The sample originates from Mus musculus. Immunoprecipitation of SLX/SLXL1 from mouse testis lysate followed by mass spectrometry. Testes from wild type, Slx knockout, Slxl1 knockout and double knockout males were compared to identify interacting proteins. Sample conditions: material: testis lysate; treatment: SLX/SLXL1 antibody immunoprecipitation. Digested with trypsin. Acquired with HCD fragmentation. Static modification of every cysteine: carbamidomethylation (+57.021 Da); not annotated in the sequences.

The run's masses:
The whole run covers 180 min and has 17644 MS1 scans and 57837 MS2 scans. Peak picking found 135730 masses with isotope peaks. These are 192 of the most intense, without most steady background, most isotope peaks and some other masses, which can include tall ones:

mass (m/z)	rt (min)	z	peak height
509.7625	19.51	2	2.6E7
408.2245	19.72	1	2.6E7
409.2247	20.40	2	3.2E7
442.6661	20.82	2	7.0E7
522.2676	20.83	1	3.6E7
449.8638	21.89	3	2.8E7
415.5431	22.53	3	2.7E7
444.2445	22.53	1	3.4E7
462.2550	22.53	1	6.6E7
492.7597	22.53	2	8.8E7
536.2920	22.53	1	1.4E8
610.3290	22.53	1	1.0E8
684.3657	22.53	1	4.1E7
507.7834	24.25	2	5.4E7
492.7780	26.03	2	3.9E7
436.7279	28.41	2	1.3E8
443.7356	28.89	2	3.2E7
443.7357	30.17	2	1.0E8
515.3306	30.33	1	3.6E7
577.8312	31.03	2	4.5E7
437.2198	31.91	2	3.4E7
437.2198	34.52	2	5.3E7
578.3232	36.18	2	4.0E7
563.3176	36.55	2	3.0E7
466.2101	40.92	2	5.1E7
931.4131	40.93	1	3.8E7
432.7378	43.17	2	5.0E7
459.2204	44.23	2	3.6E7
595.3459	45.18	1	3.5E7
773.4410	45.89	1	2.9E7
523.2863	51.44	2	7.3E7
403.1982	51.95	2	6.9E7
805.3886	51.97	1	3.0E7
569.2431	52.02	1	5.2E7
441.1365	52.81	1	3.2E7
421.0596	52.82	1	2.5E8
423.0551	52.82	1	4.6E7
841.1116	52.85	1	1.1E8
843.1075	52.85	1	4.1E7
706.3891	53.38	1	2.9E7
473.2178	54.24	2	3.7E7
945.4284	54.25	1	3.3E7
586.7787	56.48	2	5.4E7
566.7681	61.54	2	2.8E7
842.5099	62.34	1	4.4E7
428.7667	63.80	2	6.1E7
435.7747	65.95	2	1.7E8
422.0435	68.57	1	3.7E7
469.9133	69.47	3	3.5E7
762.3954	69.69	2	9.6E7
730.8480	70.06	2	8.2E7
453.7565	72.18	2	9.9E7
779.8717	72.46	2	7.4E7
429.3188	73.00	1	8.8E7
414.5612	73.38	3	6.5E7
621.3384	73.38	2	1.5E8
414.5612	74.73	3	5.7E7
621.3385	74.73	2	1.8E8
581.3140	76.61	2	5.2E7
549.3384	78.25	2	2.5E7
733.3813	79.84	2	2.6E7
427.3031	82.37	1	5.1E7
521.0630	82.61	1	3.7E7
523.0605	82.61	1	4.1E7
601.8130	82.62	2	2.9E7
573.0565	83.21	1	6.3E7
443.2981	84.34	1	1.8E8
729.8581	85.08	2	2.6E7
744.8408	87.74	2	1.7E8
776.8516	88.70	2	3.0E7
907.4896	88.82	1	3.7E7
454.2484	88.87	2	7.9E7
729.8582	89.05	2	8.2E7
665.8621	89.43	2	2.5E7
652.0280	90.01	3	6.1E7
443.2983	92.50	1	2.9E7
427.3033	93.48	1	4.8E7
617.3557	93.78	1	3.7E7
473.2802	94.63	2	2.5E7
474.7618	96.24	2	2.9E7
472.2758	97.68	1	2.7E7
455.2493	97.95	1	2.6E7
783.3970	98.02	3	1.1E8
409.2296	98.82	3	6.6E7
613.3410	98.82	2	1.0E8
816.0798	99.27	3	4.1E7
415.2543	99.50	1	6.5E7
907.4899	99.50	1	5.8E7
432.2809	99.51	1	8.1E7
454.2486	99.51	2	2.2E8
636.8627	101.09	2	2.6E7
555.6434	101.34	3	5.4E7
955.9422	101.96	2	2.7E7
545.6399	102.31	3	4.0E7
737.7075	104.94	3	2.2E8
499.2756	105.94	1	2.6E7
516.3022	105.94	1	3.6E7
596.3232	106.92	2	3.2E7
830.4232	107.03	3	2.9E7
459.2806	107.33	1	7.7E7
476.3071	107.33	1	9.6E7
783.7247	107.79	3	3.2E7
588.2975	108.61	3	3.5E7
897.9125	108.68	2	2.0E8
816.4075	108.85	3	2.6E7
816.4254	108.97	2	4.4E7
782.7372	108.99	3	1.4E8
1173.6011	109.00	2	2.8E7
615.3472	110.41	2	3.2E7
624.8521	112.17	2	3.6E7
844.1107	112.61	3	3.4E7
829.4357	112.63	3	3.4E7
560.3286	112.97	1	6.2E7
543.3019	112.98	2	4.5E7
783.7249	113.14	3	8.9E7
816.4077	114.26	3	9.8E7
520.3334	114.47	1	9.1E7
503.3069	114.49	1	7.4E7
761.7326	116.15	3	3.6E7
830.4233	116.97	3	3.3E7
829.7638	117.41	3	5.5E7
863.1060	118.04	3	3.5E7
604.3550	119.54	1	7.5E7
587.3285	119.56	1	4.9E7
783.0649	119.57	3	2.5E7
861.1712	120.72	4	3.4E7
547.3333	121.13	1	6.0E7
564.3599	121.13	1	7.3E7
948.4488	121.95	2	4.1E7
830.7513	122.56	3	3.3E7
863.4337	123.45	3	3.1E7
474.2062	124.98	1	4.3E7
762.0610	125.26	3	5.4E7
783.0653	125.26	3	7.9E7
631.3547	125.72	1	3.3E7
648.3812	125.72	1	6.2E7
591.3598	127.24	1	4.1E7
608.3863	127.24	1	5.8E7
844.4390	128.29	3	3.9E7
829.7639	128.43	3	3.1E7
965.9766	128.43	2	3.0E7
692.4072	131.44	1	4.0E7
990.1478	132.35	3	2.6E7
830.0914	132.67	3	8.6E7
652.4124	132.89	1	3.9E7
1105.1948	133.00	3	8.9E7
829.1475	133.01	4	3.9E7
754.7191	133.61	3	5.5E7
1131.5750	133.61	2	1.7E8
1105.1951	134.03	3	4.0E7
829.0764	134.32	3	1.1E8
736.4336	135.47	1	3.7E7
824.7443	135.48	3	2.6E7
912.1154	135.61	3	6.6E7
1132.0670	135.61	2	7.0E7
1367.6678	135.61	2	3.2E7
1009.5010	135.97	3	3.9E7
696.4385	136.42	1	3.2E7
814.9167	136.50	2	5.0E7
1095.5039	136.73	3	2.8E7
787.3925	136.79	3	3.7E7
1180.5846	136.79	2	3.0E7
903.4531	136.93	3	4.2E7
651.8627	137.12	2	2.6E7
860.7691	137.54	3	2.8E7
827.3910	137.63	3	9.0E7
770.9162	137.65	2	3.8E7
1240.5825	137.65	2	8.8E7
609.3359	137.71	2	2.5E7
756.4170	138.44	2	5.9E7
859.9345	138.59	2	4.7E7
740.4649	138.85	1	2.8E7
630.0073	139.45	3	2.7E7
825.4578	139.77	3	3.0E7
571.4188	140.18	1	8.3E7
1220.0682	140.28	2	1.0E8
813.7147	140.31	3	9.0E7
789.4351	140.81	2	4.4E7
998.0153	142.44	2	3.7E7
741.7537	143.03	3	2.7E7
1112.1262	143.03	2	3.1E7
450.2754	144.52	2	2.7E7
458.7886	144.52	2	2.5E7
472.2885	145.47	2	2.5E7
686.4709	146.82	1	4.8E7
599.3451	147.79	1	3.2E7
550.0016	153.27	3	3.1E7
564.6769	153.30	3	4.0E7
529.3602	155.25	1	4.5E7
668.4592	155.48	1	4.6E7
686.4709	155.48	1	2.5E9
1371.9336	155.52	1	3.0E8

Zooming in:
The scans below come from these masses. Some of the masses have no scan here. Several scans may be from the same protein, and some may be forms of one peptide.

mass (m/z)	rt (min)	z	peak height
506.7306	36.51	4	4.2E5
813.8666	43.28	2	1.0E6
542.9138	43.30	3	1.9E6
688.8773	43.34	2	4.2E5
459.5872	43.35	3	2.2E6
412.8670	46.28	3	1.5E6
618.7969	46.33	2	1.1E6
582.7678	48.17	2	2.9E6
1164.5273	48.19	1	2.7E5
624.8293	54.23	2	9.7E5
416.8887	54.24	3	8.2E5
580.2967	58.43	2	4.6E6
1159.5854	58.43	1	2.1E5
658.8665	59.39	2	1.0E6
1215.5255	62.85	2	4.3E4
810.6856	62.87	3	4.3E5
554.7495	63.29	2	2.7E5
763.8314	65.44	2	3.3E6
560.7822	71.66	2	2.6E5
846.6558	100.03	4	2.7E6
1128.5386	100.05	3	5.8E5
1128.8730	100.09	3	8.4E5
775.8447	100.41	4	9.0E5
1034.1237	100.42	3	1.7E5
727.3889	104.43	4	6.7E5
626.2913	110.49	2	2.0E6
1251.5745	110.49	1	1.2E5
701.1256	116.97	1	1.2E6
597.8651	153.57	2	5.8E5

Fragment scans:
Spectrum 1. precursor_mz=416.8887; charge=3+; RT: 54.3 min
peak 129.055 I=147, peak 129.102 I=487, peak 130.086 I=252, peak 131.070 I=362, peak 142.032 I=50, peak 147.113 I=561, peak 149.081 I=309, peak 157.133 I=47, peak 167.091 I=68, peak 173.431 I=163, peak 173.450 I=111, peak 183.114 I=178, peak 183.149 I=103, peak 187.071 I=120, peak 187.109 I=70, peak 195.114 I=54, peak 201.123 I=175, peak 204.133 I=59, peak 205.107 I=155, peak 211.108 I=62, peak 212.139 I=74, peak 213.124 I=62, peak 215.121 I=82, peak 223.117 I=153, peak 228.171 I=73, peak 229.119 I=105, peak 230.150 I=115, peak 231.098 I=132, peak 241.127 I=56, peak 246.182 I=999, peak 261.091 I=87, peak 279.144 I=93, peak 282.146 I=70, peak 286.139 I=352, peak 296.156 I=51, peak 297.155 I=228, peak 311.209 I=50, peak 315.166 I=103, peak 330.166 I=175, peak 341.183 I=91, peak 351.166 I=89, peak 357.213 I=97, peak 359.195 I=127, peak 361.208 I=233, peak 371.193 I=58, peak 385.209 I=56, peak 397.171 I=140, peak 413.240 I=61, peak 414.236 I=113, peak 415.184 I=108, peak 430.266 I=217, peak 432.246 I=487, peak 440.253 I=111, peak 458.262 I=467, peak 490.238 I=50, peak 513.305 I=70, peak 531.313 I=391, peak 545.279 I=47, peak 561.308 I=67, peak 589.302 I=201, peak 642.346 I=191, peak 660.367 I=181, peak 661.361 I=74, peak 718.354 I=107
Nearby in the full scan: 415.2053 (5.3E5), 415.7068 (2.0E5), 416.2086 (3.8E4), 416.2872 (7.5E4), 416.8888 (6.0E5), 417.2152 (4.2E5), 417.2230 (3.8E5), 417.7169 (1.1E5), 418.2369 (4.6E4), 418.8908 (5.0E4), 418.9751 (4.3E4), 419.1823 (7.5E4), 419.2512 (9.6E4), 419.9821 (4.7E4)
Rank 1: KTEVMEVADVK
Assignment confidence: 0.99
Fragment matches: 129.102 = y1-H2O | 130.086 = y1-NH3 | 147.113 = y1 | 187.071 = int(AD) | 201.123 = int(EV-CO) | 211.108 = int(EV-H2O) | 212.139 = b2-H2O | 213.124 = b2-NH3 | 228.171 = y2-H2O | 229.119 = int(EV) | 230.150 = b2 | 231.098 = int(TE) | 246.182 = y2 | 261.091 = int(ME) | 286.139 = int(VAD) | 330.166 = int(TEV) | 341.183 = b3-H2O | 351.166 = b6-NH3 2+ | 359.195 = b3 | 361.208 = y3 | 385.209 = int(VADV) | 414.236 = y4-H2O | 415.184 = int(EVAD) | 430.266 = a4 | 432.246 = y4 | 440.253 = b4-H2O | 458.262 = b4 | 513.305 = y5-H2O | 531.313 = y5 | 561.308 = a5 | 589.302 = b5 | 642.346 = y6-H2O

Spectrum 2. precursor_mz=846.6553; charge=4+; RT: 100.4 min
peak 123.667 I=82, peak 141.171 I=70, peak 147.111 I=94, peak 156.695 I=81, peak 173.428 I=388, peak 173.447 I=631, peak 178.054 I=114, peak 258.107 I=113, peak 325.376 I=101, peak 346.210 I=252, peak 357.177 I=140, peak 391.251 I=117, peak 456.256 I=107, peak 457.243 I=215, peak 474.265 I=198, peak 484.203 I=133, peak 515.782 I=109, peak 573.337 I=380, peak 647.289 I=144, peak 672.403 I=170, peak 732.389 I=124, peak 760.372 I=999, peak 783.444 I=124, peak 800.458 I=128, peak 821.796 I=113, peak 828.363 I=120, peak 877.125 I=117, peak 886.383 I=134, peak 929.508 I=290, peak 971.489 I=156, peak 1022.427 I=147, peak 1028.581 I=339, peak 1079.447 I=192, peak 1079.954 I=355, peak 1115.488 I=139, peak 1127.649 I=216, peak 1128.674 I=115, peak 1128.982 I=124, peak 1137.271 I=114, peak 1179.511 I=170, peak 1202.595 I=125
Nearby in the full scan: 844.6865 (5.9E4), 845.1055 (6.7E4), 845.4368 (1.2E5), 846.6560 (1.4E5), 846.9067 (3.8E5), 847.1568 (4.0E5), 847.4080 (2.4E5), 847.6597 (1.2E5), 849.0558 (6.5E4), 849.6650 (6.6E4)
Rank 1: HDHLSGIPEEQEGPEDSEGNVVVEQVVQAQK
Assignment confidence: 0.90
Fragment matches: 147.111 = y1 | 258.107 = int(EQ) | 346.210 = y3 | 357.177 = int(VEQ) | 456.256 = y8-H2O 2+ | 457.243 = y4-NH3 | 474.265 = y4 | 484.203 = int(PEEQ) | 573.337 = y5 | 647.289 = b6 | 672.403 = y6 | 760.372 = b7 | 783.444 = y7-NH3 | 800.458 = y7 | 828.363 = b15 2+ | 929.508 = y8 | 1022.427 = b19 2+ | 1028.581 = y9 | 1079.447 = b20 2+ | 1079.954 = b20 2+ isotope | 1127.649 = y10 | 1128.982 = b21 2+

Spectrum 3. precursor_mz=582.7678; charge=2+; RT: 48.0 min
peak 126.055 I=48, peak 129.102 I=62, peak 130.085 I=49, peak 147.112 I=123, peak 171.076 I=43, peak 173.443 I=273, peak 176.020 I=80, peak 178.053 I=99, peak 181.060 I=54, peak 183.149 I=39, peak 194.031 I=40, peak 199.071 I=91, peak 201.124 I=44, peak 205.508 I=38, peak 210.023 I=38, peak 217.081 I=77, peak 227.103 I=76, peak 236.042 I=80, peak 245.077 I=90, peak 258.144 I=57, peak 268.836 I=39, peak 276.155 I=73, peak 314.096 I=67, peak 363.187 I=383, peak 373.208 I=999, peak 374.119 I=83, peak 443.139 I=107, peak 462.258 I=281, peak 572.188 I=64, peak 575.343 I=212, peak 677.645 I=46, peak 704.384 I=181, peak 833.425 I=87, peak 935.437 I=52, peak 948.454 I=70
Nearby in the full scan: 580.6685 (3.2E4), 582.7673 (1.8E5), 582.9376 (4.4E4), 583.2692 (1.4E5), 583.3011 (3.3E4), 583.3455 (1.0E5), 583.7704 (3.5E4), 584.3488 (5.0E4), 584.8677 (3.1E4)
Rank 1: ESDEEIVSEK
Assignment confidence: 0.99
Fragment matches: 129.102 = y1-H2O | 130.085 = y1-NH3 | 147.112 = y1 | 199.071 = b2-H2O | 217.081 = b2 | 245.077 = int(DE) | 258.144 = y2-H2O | 276.155 = y2 | 314.096 = b3-H2O | 363.187 = y3 | 374.119 = int(DEE) | 443.139 = b4-H2O | 462.258 = y4 | 572.188 = b5-H2O | 575.343 = y5 | 704.384 = y6 | 833.425 = y7 | 948.454 = y8

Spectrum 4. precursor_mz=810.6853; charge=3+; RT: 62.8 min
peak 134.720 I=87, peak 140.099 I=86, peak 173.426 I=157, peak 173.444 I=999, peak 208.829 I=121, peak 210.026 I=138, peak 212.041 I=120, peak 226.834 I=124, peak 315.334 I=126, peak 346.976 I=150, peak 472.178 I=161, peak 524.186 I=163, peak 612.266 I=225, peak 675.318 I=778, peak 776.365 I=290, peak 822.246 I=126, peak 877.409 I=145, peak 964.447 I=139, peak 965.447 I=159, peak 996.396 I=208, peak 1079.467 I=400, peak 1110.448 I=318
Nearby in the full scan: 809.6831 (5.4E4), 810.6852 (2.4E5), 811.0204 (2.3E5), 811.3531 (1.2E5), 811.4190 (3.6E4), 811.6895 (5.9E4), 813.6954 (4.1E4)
Rank 1: DANQNHMGQNLQDSTTPNMEGK
Assignment confidence: 0.90
Fragment matches: 612.266 = b11 2+ | 675.318 = y6 | 776.365 = y7 | 877.409 = y8 | 964.447 = y9 | 965.447 = y9 isotope | 996.396 = b9 | 1079.467 = y10 | 1110.448 = b10

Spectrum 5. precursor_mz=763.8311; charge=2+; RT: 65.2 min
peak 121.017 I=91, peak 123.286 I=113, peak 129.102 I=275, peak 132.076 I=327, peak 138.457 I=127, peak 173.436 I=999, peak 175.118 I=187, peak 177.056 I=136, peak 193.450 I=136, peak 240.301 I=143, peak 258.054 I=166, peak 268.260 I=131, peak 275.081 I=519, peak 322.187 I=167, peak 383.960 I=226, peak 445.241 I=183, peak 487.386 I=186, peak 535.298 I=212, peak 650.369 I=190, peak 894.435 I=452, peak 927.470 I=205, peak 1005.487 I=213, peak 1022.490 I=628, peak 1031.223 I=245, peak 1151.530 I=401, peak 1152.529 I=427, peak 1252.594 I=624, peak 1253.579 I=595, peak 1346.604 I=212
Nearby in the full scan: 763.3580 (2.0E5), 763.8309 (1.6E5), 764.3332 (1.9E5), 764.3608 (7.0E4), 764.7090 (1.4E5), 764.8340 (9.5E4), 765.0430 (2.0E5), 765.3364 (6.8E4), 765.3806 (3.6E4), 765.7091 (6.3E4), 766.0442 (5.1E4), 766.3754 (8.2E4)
Rank 1: NCTEQETENVFR
Assignment confidence: 0.99
Fragment matches: 175.118 = y1 | 258.054 = b2-NH3 | 275.081 = b2 | 322.187 = y2 | 535.298 = y4 | 894.435 = y7 | 1022.490 = y8 | 1151.530 = y9 | 1152.529 = y9 isotope

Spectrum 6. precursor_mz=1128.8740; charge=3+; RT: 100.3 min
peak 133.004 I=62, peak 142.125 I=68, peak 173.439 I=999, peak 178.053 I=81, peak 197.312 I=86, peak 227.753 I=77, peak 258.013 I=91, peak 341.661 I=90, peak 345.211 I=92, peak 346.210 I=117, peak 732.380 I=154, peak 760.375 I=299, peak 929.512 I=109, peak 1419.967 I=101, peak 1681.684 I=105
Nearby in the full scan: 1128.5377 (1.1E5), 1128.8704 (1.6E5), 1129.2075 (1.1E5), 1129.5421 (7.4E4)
Rank 1: HDHLSGIPEEQEGPEDSEGNVVVEQVVQAQK at M+1
Assignment confidence: 0.60
Fragment matches: 346.210 = y3 | 732.380 = a7 | 760.375 = b7 | 929.512 = y8

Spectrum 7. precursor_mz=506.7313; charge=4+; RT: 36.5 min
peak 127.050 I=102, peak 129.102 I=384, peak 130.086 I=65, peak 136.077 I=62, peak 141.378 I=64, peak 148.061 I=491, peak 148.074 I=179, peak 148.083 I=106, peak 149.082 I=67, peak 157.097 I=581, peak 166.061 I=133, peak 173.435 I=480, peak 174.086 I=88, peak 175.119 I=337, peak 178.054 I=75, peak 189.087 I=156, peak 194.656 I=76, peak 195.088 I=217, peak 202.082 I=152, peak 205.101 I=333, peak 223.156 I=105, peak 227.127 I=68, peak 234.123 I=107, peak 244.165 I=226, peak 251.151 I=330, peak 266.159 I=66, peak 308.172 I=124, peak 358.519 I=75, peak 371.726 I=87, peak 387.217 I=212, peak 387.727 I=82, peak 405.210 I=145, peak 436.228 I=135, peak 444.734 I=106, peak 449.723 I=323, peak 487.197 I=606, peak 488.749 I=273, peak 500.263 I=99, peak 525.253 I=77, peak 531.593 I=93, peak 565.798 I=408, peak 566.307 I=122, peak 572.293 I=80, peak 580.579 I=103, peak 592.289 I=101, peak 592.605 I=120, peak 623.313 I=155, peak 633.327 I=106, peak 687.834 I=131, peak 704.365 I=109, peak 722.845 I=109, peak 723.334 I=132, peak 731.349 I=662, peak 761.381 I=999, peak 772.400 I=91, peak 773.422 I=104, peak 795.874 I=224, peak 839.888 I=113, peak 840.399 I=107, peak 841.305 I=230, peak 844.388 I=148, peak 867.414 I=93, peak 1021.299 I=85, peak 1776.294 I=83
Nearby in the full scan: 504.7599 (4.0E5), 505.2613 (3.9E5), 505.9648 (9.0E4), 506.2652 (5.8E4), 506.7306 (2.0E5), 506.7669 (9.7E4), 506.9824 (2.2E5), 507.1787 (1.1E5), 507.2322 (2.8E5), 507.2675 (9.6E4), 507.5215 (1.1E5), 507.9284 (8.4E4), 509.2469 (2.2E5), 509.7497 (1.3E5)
Rank 1: TMNSESEDNKDIAEERR
Assignment confidence: 0.99
Fragment matches: 175.119 = y1 | 205.101 = a2 | 387.217 = y6 2+ | 444.734 = y7 2+ | 500.263 = y8-NH3 2+ | 565.798 = y9 2+ | 623.313 = y10 2+ | 687.834 = y11 2+ | 722.845 = y12-NH3 2+ | 731.349 = y12 2+ | 773.422 = y6 | 795.874 = y13 2+

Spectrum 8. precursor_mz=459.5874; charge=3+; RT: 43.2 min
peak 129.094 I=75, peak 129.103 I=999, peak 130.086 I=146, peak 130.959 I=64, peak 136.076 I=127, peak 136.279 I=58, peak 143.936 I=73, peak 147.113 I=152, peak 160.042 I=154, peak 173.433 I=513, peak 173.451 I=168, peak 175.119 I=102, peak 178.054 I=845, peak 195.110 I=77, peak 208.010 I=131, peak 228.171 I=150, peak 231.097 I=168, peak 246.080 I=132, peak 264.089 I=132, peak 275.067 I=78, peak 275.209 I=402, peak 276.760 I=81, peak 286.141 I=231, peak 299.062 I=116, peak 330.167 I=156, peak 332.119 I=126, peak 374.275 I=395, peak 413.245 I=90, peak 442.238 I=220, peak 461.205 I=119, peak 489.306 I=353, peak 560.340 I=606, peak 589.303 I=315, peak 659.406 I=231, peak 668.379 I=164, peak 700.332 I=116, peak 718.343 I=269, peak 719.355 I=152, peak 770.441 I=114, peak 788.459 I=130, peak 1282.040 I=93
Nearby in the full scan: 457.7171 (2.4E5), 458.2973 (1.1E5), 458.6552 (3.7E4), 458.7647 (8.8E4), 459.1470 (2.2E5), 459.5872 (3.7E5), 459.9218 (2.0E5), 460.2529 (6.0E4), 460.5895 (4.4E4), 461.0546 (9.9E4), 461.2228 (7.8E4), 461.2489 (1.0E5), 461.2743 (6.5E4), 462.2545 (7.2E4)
Relative to scan 1, the neutral mass is about 128.10 Da heavier. The peaks in common include scan 1's b5 and y1. Moved by the same mass: that scan's y2 to 374.275 (y3 here), y3 to 489.306 (y4 here), y4 to 560.340 (y5 here), y5 to 659.406 (y6 here).
Rank 1: KTEVMEVADVKK
Assignment confidence: 0.99
Fragment matches: 129.103 = y1-H2O | 130.086 = y1-NH3 | 147.113 = y1 | 275.209 = y2 | 286.141 = int(VAD) | 330.167 = int(TEV) | 374.275 = y3 | 461.205 = int(TEVM) | 489.306 = y4 | 560.340 = y5 | 589.303 = b5 | 659.406 = y6 | 700.332 = b6-H2O | 718.343 = b6 | 770.441 = y7-H2O | 788.459 = y7

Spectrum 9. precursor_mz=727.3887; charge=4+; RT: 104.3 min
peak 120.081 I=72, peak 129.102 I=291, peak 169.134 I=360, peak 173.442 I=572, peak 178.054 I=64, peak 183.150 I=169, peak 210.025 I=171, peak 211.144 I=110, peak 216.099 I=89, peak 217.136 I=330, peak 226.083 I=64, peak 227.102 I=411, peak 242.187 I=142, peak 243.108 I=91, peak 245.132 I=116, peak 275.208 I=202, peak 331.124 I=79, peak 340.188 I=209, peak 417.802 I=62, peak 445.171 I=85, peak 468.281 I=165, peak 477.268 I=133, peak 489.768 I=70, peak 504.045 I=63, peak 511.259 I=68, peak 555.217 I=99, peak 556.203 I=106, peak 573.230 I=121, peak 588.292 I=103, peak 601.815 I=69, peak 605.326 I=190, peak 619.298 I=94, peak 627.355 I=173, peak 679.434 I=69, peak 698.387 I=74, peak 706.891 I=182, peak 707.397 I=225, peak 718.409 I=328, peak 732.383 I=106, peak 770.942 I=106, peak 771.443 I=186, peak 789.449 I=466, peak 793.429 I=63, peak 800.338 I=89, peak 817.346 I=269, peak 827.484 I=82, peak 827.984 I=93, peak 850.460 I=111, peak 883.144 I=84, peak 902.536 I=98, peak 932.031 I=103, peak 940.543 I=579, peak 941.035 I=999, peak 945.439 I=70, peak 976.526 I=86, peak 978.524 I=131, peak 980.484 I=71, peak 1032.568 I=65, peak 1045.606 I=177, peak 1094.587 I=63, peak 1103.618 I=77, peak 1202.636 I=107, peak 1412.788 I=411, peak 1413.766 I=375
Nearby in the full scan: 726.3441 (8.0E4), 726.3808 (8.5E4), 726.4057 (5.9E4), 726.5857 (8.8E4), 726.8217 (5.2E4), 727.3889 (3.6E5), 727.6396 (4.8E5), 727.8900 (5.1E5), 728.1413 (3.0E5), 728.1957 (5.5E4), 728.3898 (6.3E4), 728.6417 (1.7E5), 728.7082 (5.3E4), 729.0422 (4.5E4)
Rank 1: LMQNTNDPLPEIKPIGDQIALQSDKK
Assignment confidence: 0.99
Fragment matches: 129.102 = y1-H2O | 183.150 = int(PL-CO) | 211.144 = int(PL) | 216.099 = int(NT) | 217.136 = a2 | 227.102 = int(PE) | 242.187 = int(IK) | 243.108 = int(QN) | 245.132 = b2 | 275.208 = y2 | 331.124 = int(TND) | 340.188 = int(LPE) | 445.171 = int(NTND) | 468.281 = int(PEIK) | 477.268 = y4 | 588.292 = b5 | 601.815 = y11 2+ | 605.326 = y5 | 627.355 = y17 3+ | 698.387 = y13-NH3 2+ | 706.891 = y13 2+ | 707.397 = y13 2+ isotope | 718.409 = y6 | 770.942 = y14 2+ | 771.443 = y7-H2O | 789.449 = y7 | 800.338 = b7-NH3 | 817.346 = b7 | 827.484 = y15 2+ | 827.984 = y15 2+ isotope | 902.536 = y8 | 932.031 = y17-NH3 2+ | 940.543 = y17 2+ | 1045.606 = y19 2+ | 1094.587 = y20-NH3 2+ | 1202.636 = y11 | 1412.788 = y13

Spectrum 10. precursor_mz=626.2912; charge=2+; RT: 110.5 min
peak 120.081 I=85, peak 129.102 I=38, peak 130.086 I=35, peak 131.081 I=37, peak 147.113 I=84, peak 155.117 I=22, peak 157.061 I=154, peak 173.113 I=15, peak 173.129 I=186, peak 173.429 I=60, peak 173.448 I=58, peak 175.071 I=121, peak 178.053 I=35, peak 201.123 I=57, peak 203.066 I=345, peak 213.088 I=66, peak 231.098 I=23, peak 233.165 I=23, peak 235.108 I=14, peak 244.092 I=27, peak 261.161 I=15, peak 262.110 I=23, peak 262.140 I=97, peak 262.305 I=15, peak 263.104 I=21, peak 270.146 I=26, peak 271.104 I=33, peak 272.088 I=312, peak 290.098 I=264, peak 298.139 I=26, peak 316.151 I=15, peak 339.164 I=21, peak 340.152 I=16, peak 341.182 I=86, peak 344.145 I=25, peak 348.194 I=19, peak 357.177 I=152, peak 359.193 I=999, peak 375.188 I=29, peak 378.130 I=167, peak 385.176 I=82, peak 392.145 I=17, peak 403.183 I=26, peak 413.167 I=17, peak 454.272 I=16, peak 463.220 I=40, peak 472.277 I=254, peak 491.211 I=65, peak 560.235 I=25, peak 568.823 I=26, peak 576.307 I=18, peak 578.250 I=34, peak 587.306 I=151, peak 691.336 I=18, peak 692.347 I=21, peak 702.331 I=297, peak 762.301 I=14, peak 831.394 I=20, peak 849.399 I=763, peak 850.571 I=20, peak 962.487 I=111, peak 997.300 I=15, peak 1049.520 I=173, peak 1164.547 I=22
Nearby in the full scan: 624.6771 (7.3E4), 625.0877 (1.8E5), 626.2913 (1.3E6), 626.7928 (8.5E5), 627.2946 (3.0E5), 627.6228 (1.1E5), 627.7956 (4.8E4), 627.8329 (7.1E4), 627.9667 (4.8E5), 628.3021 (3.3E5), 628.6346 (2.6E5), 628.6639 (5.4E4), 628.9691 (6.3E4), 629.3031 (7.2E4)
Rank 1: SDSLFDDLPDK
Assignment confidence: 0.99
Fragment matches: 120.081 = F immonium | 129.102 = y1-H2O | 130.086 = y1-NH3 | 147.113 = y1 | 173.129 = int(SL-CO) | 175.071 = a2 | 201.123 = int(SL) | 203.066 = b2 | 213.088 = int(PD) | 233.165 = int(LF-CO) | 235.108 = int(FD-CO) | 261.161 = int(LF) | 262.140 = y2 | 263.104 = int(FD) | 272.088 = b3-H2O | 290.098 = b3 | 298.139 = int(DSL-H2O) | 316.151 = int(DSL) | 341.182 = y3-H2O | 344.145 = int(DDL) | 348.194 = int(SLF) | 359.193 = y3 | 375.188 = a4 | 378.130 = int(FDD) | 385.176 = b4-H2O | 403.183 = b4 | 463.220 = int(DSLF) | 472.277 = y4 | 491.211 = int(LFDD) | 587.306 = y5 | 702.331 = y6 | 762.301 = b7-H2O | 831.394 = y7-H2O | 849.399 = y7 | 962.487 = y8 | 1049.520 = y9 | 1164.547 = y10

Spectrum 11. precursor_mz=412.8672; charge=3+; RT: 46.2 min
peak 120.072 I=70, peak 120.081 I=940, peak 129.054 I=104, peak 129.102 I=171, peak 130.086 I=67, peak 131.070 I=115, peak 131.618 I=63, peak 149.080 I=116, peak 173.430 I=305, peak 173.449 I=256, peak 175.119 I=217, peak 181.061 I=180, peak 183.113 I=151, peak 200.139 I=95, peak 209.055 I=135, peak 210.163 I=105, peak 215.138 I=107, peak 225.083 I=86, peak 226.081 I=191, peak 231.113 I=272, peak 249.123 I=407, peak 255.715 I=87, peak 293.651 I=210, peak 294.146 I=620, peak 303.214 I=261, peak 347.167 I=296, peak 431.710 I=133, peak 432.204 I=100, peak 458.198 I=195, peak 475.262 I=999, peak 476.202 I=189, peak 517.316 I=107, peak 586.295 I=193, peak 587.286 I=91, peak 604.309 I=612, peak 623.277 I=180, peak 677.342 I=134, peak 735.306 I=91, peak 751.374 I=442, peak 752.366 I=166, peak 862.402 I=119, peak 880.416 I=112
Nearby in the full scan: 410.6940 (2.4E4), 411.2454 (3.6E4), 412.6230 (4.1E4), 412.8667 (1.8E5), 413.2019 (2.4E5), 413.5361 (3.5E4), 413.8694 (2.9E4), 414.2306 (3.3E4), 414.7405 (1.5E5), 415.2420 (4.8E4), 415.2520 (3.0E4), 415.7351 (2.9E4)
Rank 1: ENLEFEGDRK
Assignment confidence: 0.98
Fragment matches: 120.081 = F immonium | 129.102 = y1-H2O | 130.086 = y1-NH3 | 226.081 = b2-H2O | 293.651 = y5-H2O 2+ | 294.146 = y5-NH3 2+ | 303.214 = y2 | 431.710 = y7-H2O 2+ | 458.198 = int(EGDR) | 475.262 = y4 | 586.295 = y5-H2O | 604.309 = y5 | 751.374 = y6 | 862.402 = y7-H2O | 880.416 = y7

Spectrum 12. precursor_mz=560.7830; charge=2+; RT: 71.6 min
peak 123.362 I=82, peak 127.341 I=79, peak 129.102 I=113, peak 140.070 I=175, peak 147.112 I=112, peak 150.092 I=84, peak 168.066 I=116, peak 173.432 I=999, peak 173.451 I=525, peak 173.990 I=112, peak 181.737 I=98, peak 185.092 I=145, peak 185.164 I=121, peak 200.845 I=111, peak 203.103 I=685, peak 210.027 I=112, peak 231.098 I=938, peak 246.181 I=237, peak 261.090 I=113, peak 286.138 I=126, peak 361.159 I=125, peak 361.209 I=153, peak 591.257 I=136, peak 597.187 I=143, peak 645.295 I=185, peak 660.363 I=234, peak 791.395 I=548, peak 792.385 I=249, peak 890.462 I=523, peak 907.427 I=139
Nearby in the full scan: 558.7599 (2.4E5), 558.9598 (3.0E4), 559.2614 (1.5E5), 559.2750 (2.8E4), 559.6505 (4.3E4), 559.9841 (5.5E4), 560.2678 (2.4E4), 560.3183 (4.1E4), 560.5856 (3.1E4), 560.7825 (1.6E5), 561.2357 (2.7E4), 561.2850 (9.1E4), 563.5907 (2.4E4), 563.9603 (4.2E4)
Against scan 1, this peptide measures about 128.09 Da lighter. Shared peaks include scan 1's y1, y2 and y3. Moved by the same mass: scan 1's b3 to 231.098 (b2 here).
Rank 1: TEVMEVADVK
Assignment confidence: 0.99
Fragment matches: 129.102 = y1-H2O | 147.112 = y1 | 203.103 = a2 | 231.098 = b2 | 246.181 = y2 | 261.090 = int(ME) | 286.138 = int(VAD) | 361.209 = y3 | 660.363 = y6 | 791.395 = y7 | 890.462 = y8

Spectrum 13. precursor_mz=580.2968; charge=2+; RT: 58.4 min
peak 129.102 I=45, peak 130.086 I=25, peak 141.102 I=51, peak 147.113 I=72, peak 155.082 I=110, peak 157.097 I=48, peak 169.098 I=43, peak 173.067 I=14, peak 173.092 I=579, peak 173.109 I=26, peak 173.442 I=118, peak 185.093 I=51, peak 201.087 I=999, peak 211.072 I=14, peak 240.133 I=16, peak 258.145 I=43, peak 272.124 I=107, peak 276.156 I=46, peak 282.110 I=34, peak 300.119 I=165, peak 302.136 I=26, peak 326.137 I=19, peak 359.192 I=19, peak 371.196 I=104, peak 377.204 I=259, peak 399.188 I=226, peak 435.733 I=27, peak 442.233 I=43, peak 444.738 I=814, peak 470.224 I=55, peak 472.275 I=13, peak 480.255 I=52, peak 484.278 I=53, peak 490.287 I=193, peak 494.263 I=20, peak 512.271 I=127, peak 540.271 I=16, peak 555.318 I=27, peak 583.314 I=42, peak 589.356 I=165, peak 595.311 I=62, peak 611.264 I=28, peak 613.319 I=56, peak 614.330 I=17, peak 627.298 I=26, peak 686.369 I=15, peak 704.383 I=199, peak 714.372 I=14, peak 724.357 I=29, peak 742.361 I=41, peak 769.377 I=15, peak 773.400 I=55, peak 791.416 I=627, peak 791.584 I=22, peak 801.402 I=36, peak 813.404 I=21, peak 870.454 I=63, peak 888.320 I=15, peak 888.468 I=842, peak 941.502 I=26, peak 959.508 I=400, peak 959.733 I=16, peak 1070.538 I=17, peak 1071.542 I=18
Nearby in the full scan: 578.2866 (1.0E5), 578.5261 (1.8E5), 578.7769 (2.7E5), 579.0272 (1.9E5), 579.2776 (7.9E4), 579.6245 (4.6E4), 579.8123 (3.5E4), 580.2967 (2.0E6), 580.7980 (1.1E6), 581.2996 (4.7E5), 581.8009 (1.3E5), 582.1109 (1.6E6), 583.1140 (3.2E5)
Rank 1: AEAPSDVITEK
Assignment confidence: 0.99
Fragment matches: 129.102 = y1-H2O | 130.086 = y1-NH3 | 141.102 = int(AP-CO) | 147.113 = y1 | 157.097 = int(PS-CO) | 169.098 = int(AP) | 173.092 = a2 | 185.093 = int(PS) | 201.087 = b2 | 258.145 = y2-H2O | 272.124 = b3 | 276.156 = y2 | 282.110 = int(PSD-H2O) | 300.119 = int(PSD) | 302.136 = int(SDV) | 359.192 = y3-H2O | 377.204 = y3 | 399.188 = int(PSDV) | 435.733 = y8-H2O 2+ | 444.738 = y8 2+ | 472.275 = y4-H2O | 480.255 = y9 2+ | 490.287 = y4 | 512.271 = int(PSDVI) | 589.356 = y5 | 613.319 = int(PSDVIT) | 686.369 = y6-H2O | 704.383 = y6 | 773.400 = y7-H2O | 791.416 = y7 | 870.454 = y8-H2O | 888.468 = y8 | 941.502 = y9-H2O | 959.508 = y9 | 1070.538 = y10-H2O | 1071.542 = y10-H2O isotope

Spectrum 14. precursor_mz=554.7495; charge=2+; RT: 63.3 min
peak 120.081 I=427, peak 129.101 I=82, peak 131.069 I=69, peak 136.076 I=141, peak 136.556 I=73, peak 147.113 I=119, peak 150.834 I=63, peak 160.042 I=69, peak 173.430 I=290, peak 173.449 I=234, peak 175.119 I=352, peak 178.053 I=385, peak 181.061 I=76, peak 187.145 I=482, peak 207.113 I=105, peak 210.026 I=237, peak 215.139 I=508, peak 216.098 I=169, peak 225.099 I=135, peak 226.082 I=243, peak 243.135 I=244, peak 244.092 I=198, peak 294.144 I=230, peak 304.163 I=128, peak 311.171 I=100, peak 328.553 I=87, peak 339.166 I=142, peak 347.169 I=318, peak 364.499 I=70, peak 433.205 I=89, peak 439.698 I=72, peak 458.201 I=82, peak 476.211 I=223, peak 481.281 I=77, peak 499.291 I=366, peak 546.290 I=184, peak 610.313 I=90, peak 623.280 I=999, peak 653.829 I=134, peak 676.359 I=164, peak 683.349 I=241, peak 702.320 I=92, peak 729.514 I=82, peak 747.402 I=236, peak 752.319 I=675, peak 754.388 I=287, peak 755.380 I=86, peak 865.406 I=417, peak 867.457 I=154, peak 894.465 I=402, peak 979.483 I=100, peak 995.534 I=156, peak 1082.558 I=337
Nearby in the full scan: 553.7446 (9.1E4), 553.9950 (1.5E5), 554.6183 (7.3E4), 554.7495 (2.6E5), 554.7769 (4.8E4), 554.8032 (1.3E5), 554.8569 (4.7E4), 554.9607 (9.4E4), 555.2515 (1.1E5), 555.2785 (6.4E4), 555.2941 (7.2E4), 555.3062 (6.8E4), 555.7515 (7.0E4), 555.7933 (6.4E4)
Compared with scan 11, the neutral mass is about 128.10 Da lighter. Shifted by that mass: that scan's y2 to 175.119 (y1 here), y4 to 347.169 (y3 here), y5 to 476.211 (y4 here), y6 to 623.280 (y5 here), y7 to 752.319 (y6 here).
Rank 1: ENLEFEGDR
Assignment confidence: 0.99
Fragment matches: 120.081 = F immonium | 175.119 = y1 | 216.098 = a2 | 226.082 = b2-H2O | 244.092 = b2 | 339.166 = b3-H2O | 347.169 = y3 | 433.205 = y7 2+ | 458.201 = y4-H2O | 476.211 = y4 | 623.280 = y5 | 752.319 = y6 | 865.406 = y7

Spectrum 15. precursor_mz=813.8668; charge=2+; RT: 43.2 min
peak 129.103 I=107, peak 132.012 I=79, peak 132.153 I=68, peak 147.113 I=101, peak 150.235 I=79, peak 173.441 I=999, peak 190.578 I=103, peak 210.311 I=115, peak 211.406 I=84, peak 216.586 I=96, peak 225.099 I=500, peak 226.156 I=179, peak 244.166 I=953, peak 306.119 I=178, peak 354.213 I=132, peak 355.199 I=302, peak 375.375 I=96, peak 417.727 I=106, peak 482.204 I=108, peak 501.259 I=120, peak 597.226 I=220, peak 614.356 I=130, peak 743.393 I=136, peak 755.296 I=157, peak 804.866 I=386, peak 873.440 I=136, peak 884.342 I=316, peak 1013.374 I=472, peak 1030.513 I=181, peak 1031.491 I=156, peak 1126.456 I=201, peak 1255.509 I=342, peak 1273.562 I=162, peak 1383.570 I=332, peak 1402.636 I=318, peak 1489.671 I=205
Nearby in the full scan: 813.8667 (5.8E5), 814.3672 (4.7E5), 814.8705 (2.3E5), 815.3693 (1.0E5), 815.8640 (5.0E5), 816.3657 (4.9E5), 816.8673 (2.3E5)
Rank 1: HSEQDSAEELEQPK
Assignment confidence: 0.99
Fragment matches: 129.103 = y1-H2O | 147.113 = y1 | 225.099 = b2 | 226.156 = y2-H2O | 244.166 = y2 | 354.213 = y3-H2O | 355.199 = y3-NH3 | 482.204 = b4 | 501.259 = y4 | 597.226 = b5 | 614.356 = y5 | 743.393 = y6 | 755.296 = b7 | 804.866 = prec-H2O 2+ | 884.342 = b8 | 1013.374 = b9 | 1030.513 = y9 | 1126.456 = b10 | 1255.509 = b11 | 1383.570 = b12 | 1402.636 = y12 | 1489.671 = y13

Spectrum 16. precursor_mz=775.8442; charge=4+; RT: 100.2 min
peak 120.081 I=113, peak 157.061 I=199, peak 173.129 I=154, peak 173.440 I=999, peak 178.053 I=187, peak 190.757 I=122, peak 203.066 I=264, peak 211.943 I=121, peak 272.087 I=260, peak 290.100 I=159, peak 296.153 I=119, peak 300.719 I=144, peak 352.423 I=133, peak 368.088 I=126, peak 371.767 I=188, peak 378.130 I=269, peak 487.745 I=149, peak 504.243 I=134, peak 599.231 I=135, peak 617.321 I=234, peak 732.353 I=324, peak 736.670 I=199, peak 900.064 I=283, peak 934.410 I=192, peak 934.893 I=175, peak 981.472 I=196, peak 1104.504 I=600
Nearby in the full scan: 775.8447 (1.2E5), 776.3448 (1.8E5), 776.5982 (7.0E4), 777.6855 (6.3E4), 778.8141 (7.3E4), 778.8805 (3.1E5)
Rank 1: SDSLFDDLPDKTMNSESEDNKDIAEER
Assignment confidence: 0.90
Fragment matches: 120.081 = F immonium | 203.066 = b2 | 272.087 = b3-H2O | 290.100 = b3 | 378.130 = int(FDD) | 487.745 = y8 2+ | 504.243 = y4 | 617.321 = y5 | 732.353 = y6 | 736.670 = y19 3+ | 900.064 = y23 3+ | 934.410 = y16 2+ | 1104.504 = y19 2+

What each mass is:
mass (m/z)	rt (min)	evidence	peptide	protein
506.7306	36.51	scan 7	TMNSESEDNKDIAEERR	Rpgr
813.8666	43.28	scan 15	HSEQDSAEELEQPK	Rpgr
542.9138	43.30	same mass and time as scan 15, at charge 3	HSEQDSAEELEQPK	Rpgr
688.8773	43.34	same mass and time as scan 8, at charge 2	KTEVMEVADVKK	Rpgr
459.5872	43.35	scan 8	KTEVMEVADVKK	Rpgr
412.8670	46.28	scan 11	ENLEFEGDRK	Rpgr
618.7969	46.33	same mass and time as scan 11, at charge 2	ENLEFEGDRK	Rpgr
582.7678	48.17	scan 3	ESDEEIVSEK	Rpgr
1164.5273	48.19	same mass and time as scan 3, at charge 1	ESDEEIVSEK	Rpgr
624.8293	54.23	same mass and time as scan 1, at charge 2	KTEVMEVADVK	Rpgr
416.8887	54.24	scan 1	KTEVMEVADVK	Rpgr
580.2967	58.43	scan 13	AEAPSDVITEK	Rpgr
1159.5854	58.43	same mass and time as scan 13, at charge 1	AEAPSDVITEK	Rpgr
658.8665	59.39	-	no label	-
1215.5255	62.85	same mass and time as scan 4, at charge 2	DANQNHMGQNLQDSTTPNMEGK	Rpgr
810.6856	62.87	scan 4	DANQNHMGQNLQDSTTPNMEGK	Rpgr
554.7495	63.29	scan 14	ENLEFEGDR	Rpgr
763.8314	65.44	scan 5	NCTEQETENVFR	Rpgr
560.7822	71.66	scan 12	TEVMEVADVK	Rpgr
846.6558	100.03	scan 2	HDHLSGIPEEQEGPEDSEGNVVVEQVVQAQK	Rpgr
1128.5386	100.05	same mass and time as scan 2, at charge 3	HDHLSGIPEEQEGPEDSEGNVVVEQVVQAQK	Rpgr
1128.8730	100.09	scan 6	HDHLSGIPEEQEGPEDSEGNVVVEQVVQAQK at M+1 (uncertain)	Rpgr, if the peptide is right
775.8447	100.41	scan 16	SDSLFDDLPDKTMNSESEDNKDIAEER	Rpgr
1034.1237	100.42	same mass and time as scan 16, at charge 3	SDSLFDDLPDKTMNSESEDNKDIAEER	Rpgr
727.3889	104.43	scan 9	LMQNTNDPLPEIKPIGDQIALQSDKK	Rpgr
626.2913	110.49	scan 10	SDSLFDDLPDK	Rpgr
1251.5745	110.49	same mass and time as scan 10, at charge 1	SDSLFDDLPDK	Rpgr
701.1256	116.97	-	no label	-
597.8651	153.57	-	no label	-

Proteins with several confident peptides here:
- Scans 1, 2, 3, 4, 5, 7, 8, 9, 10, 11, 12, 13, 14, 15 and 16: 15 peptides of X-linked retinitis pigmentosa GTPase regulator (Rpgr, Q9R0X5). These scans cover residues 611-632, 642-669, 696-709, 739-750, 762-802, 806-816 and 947-994 of its 1001 residues. Scan 6 may belong here too.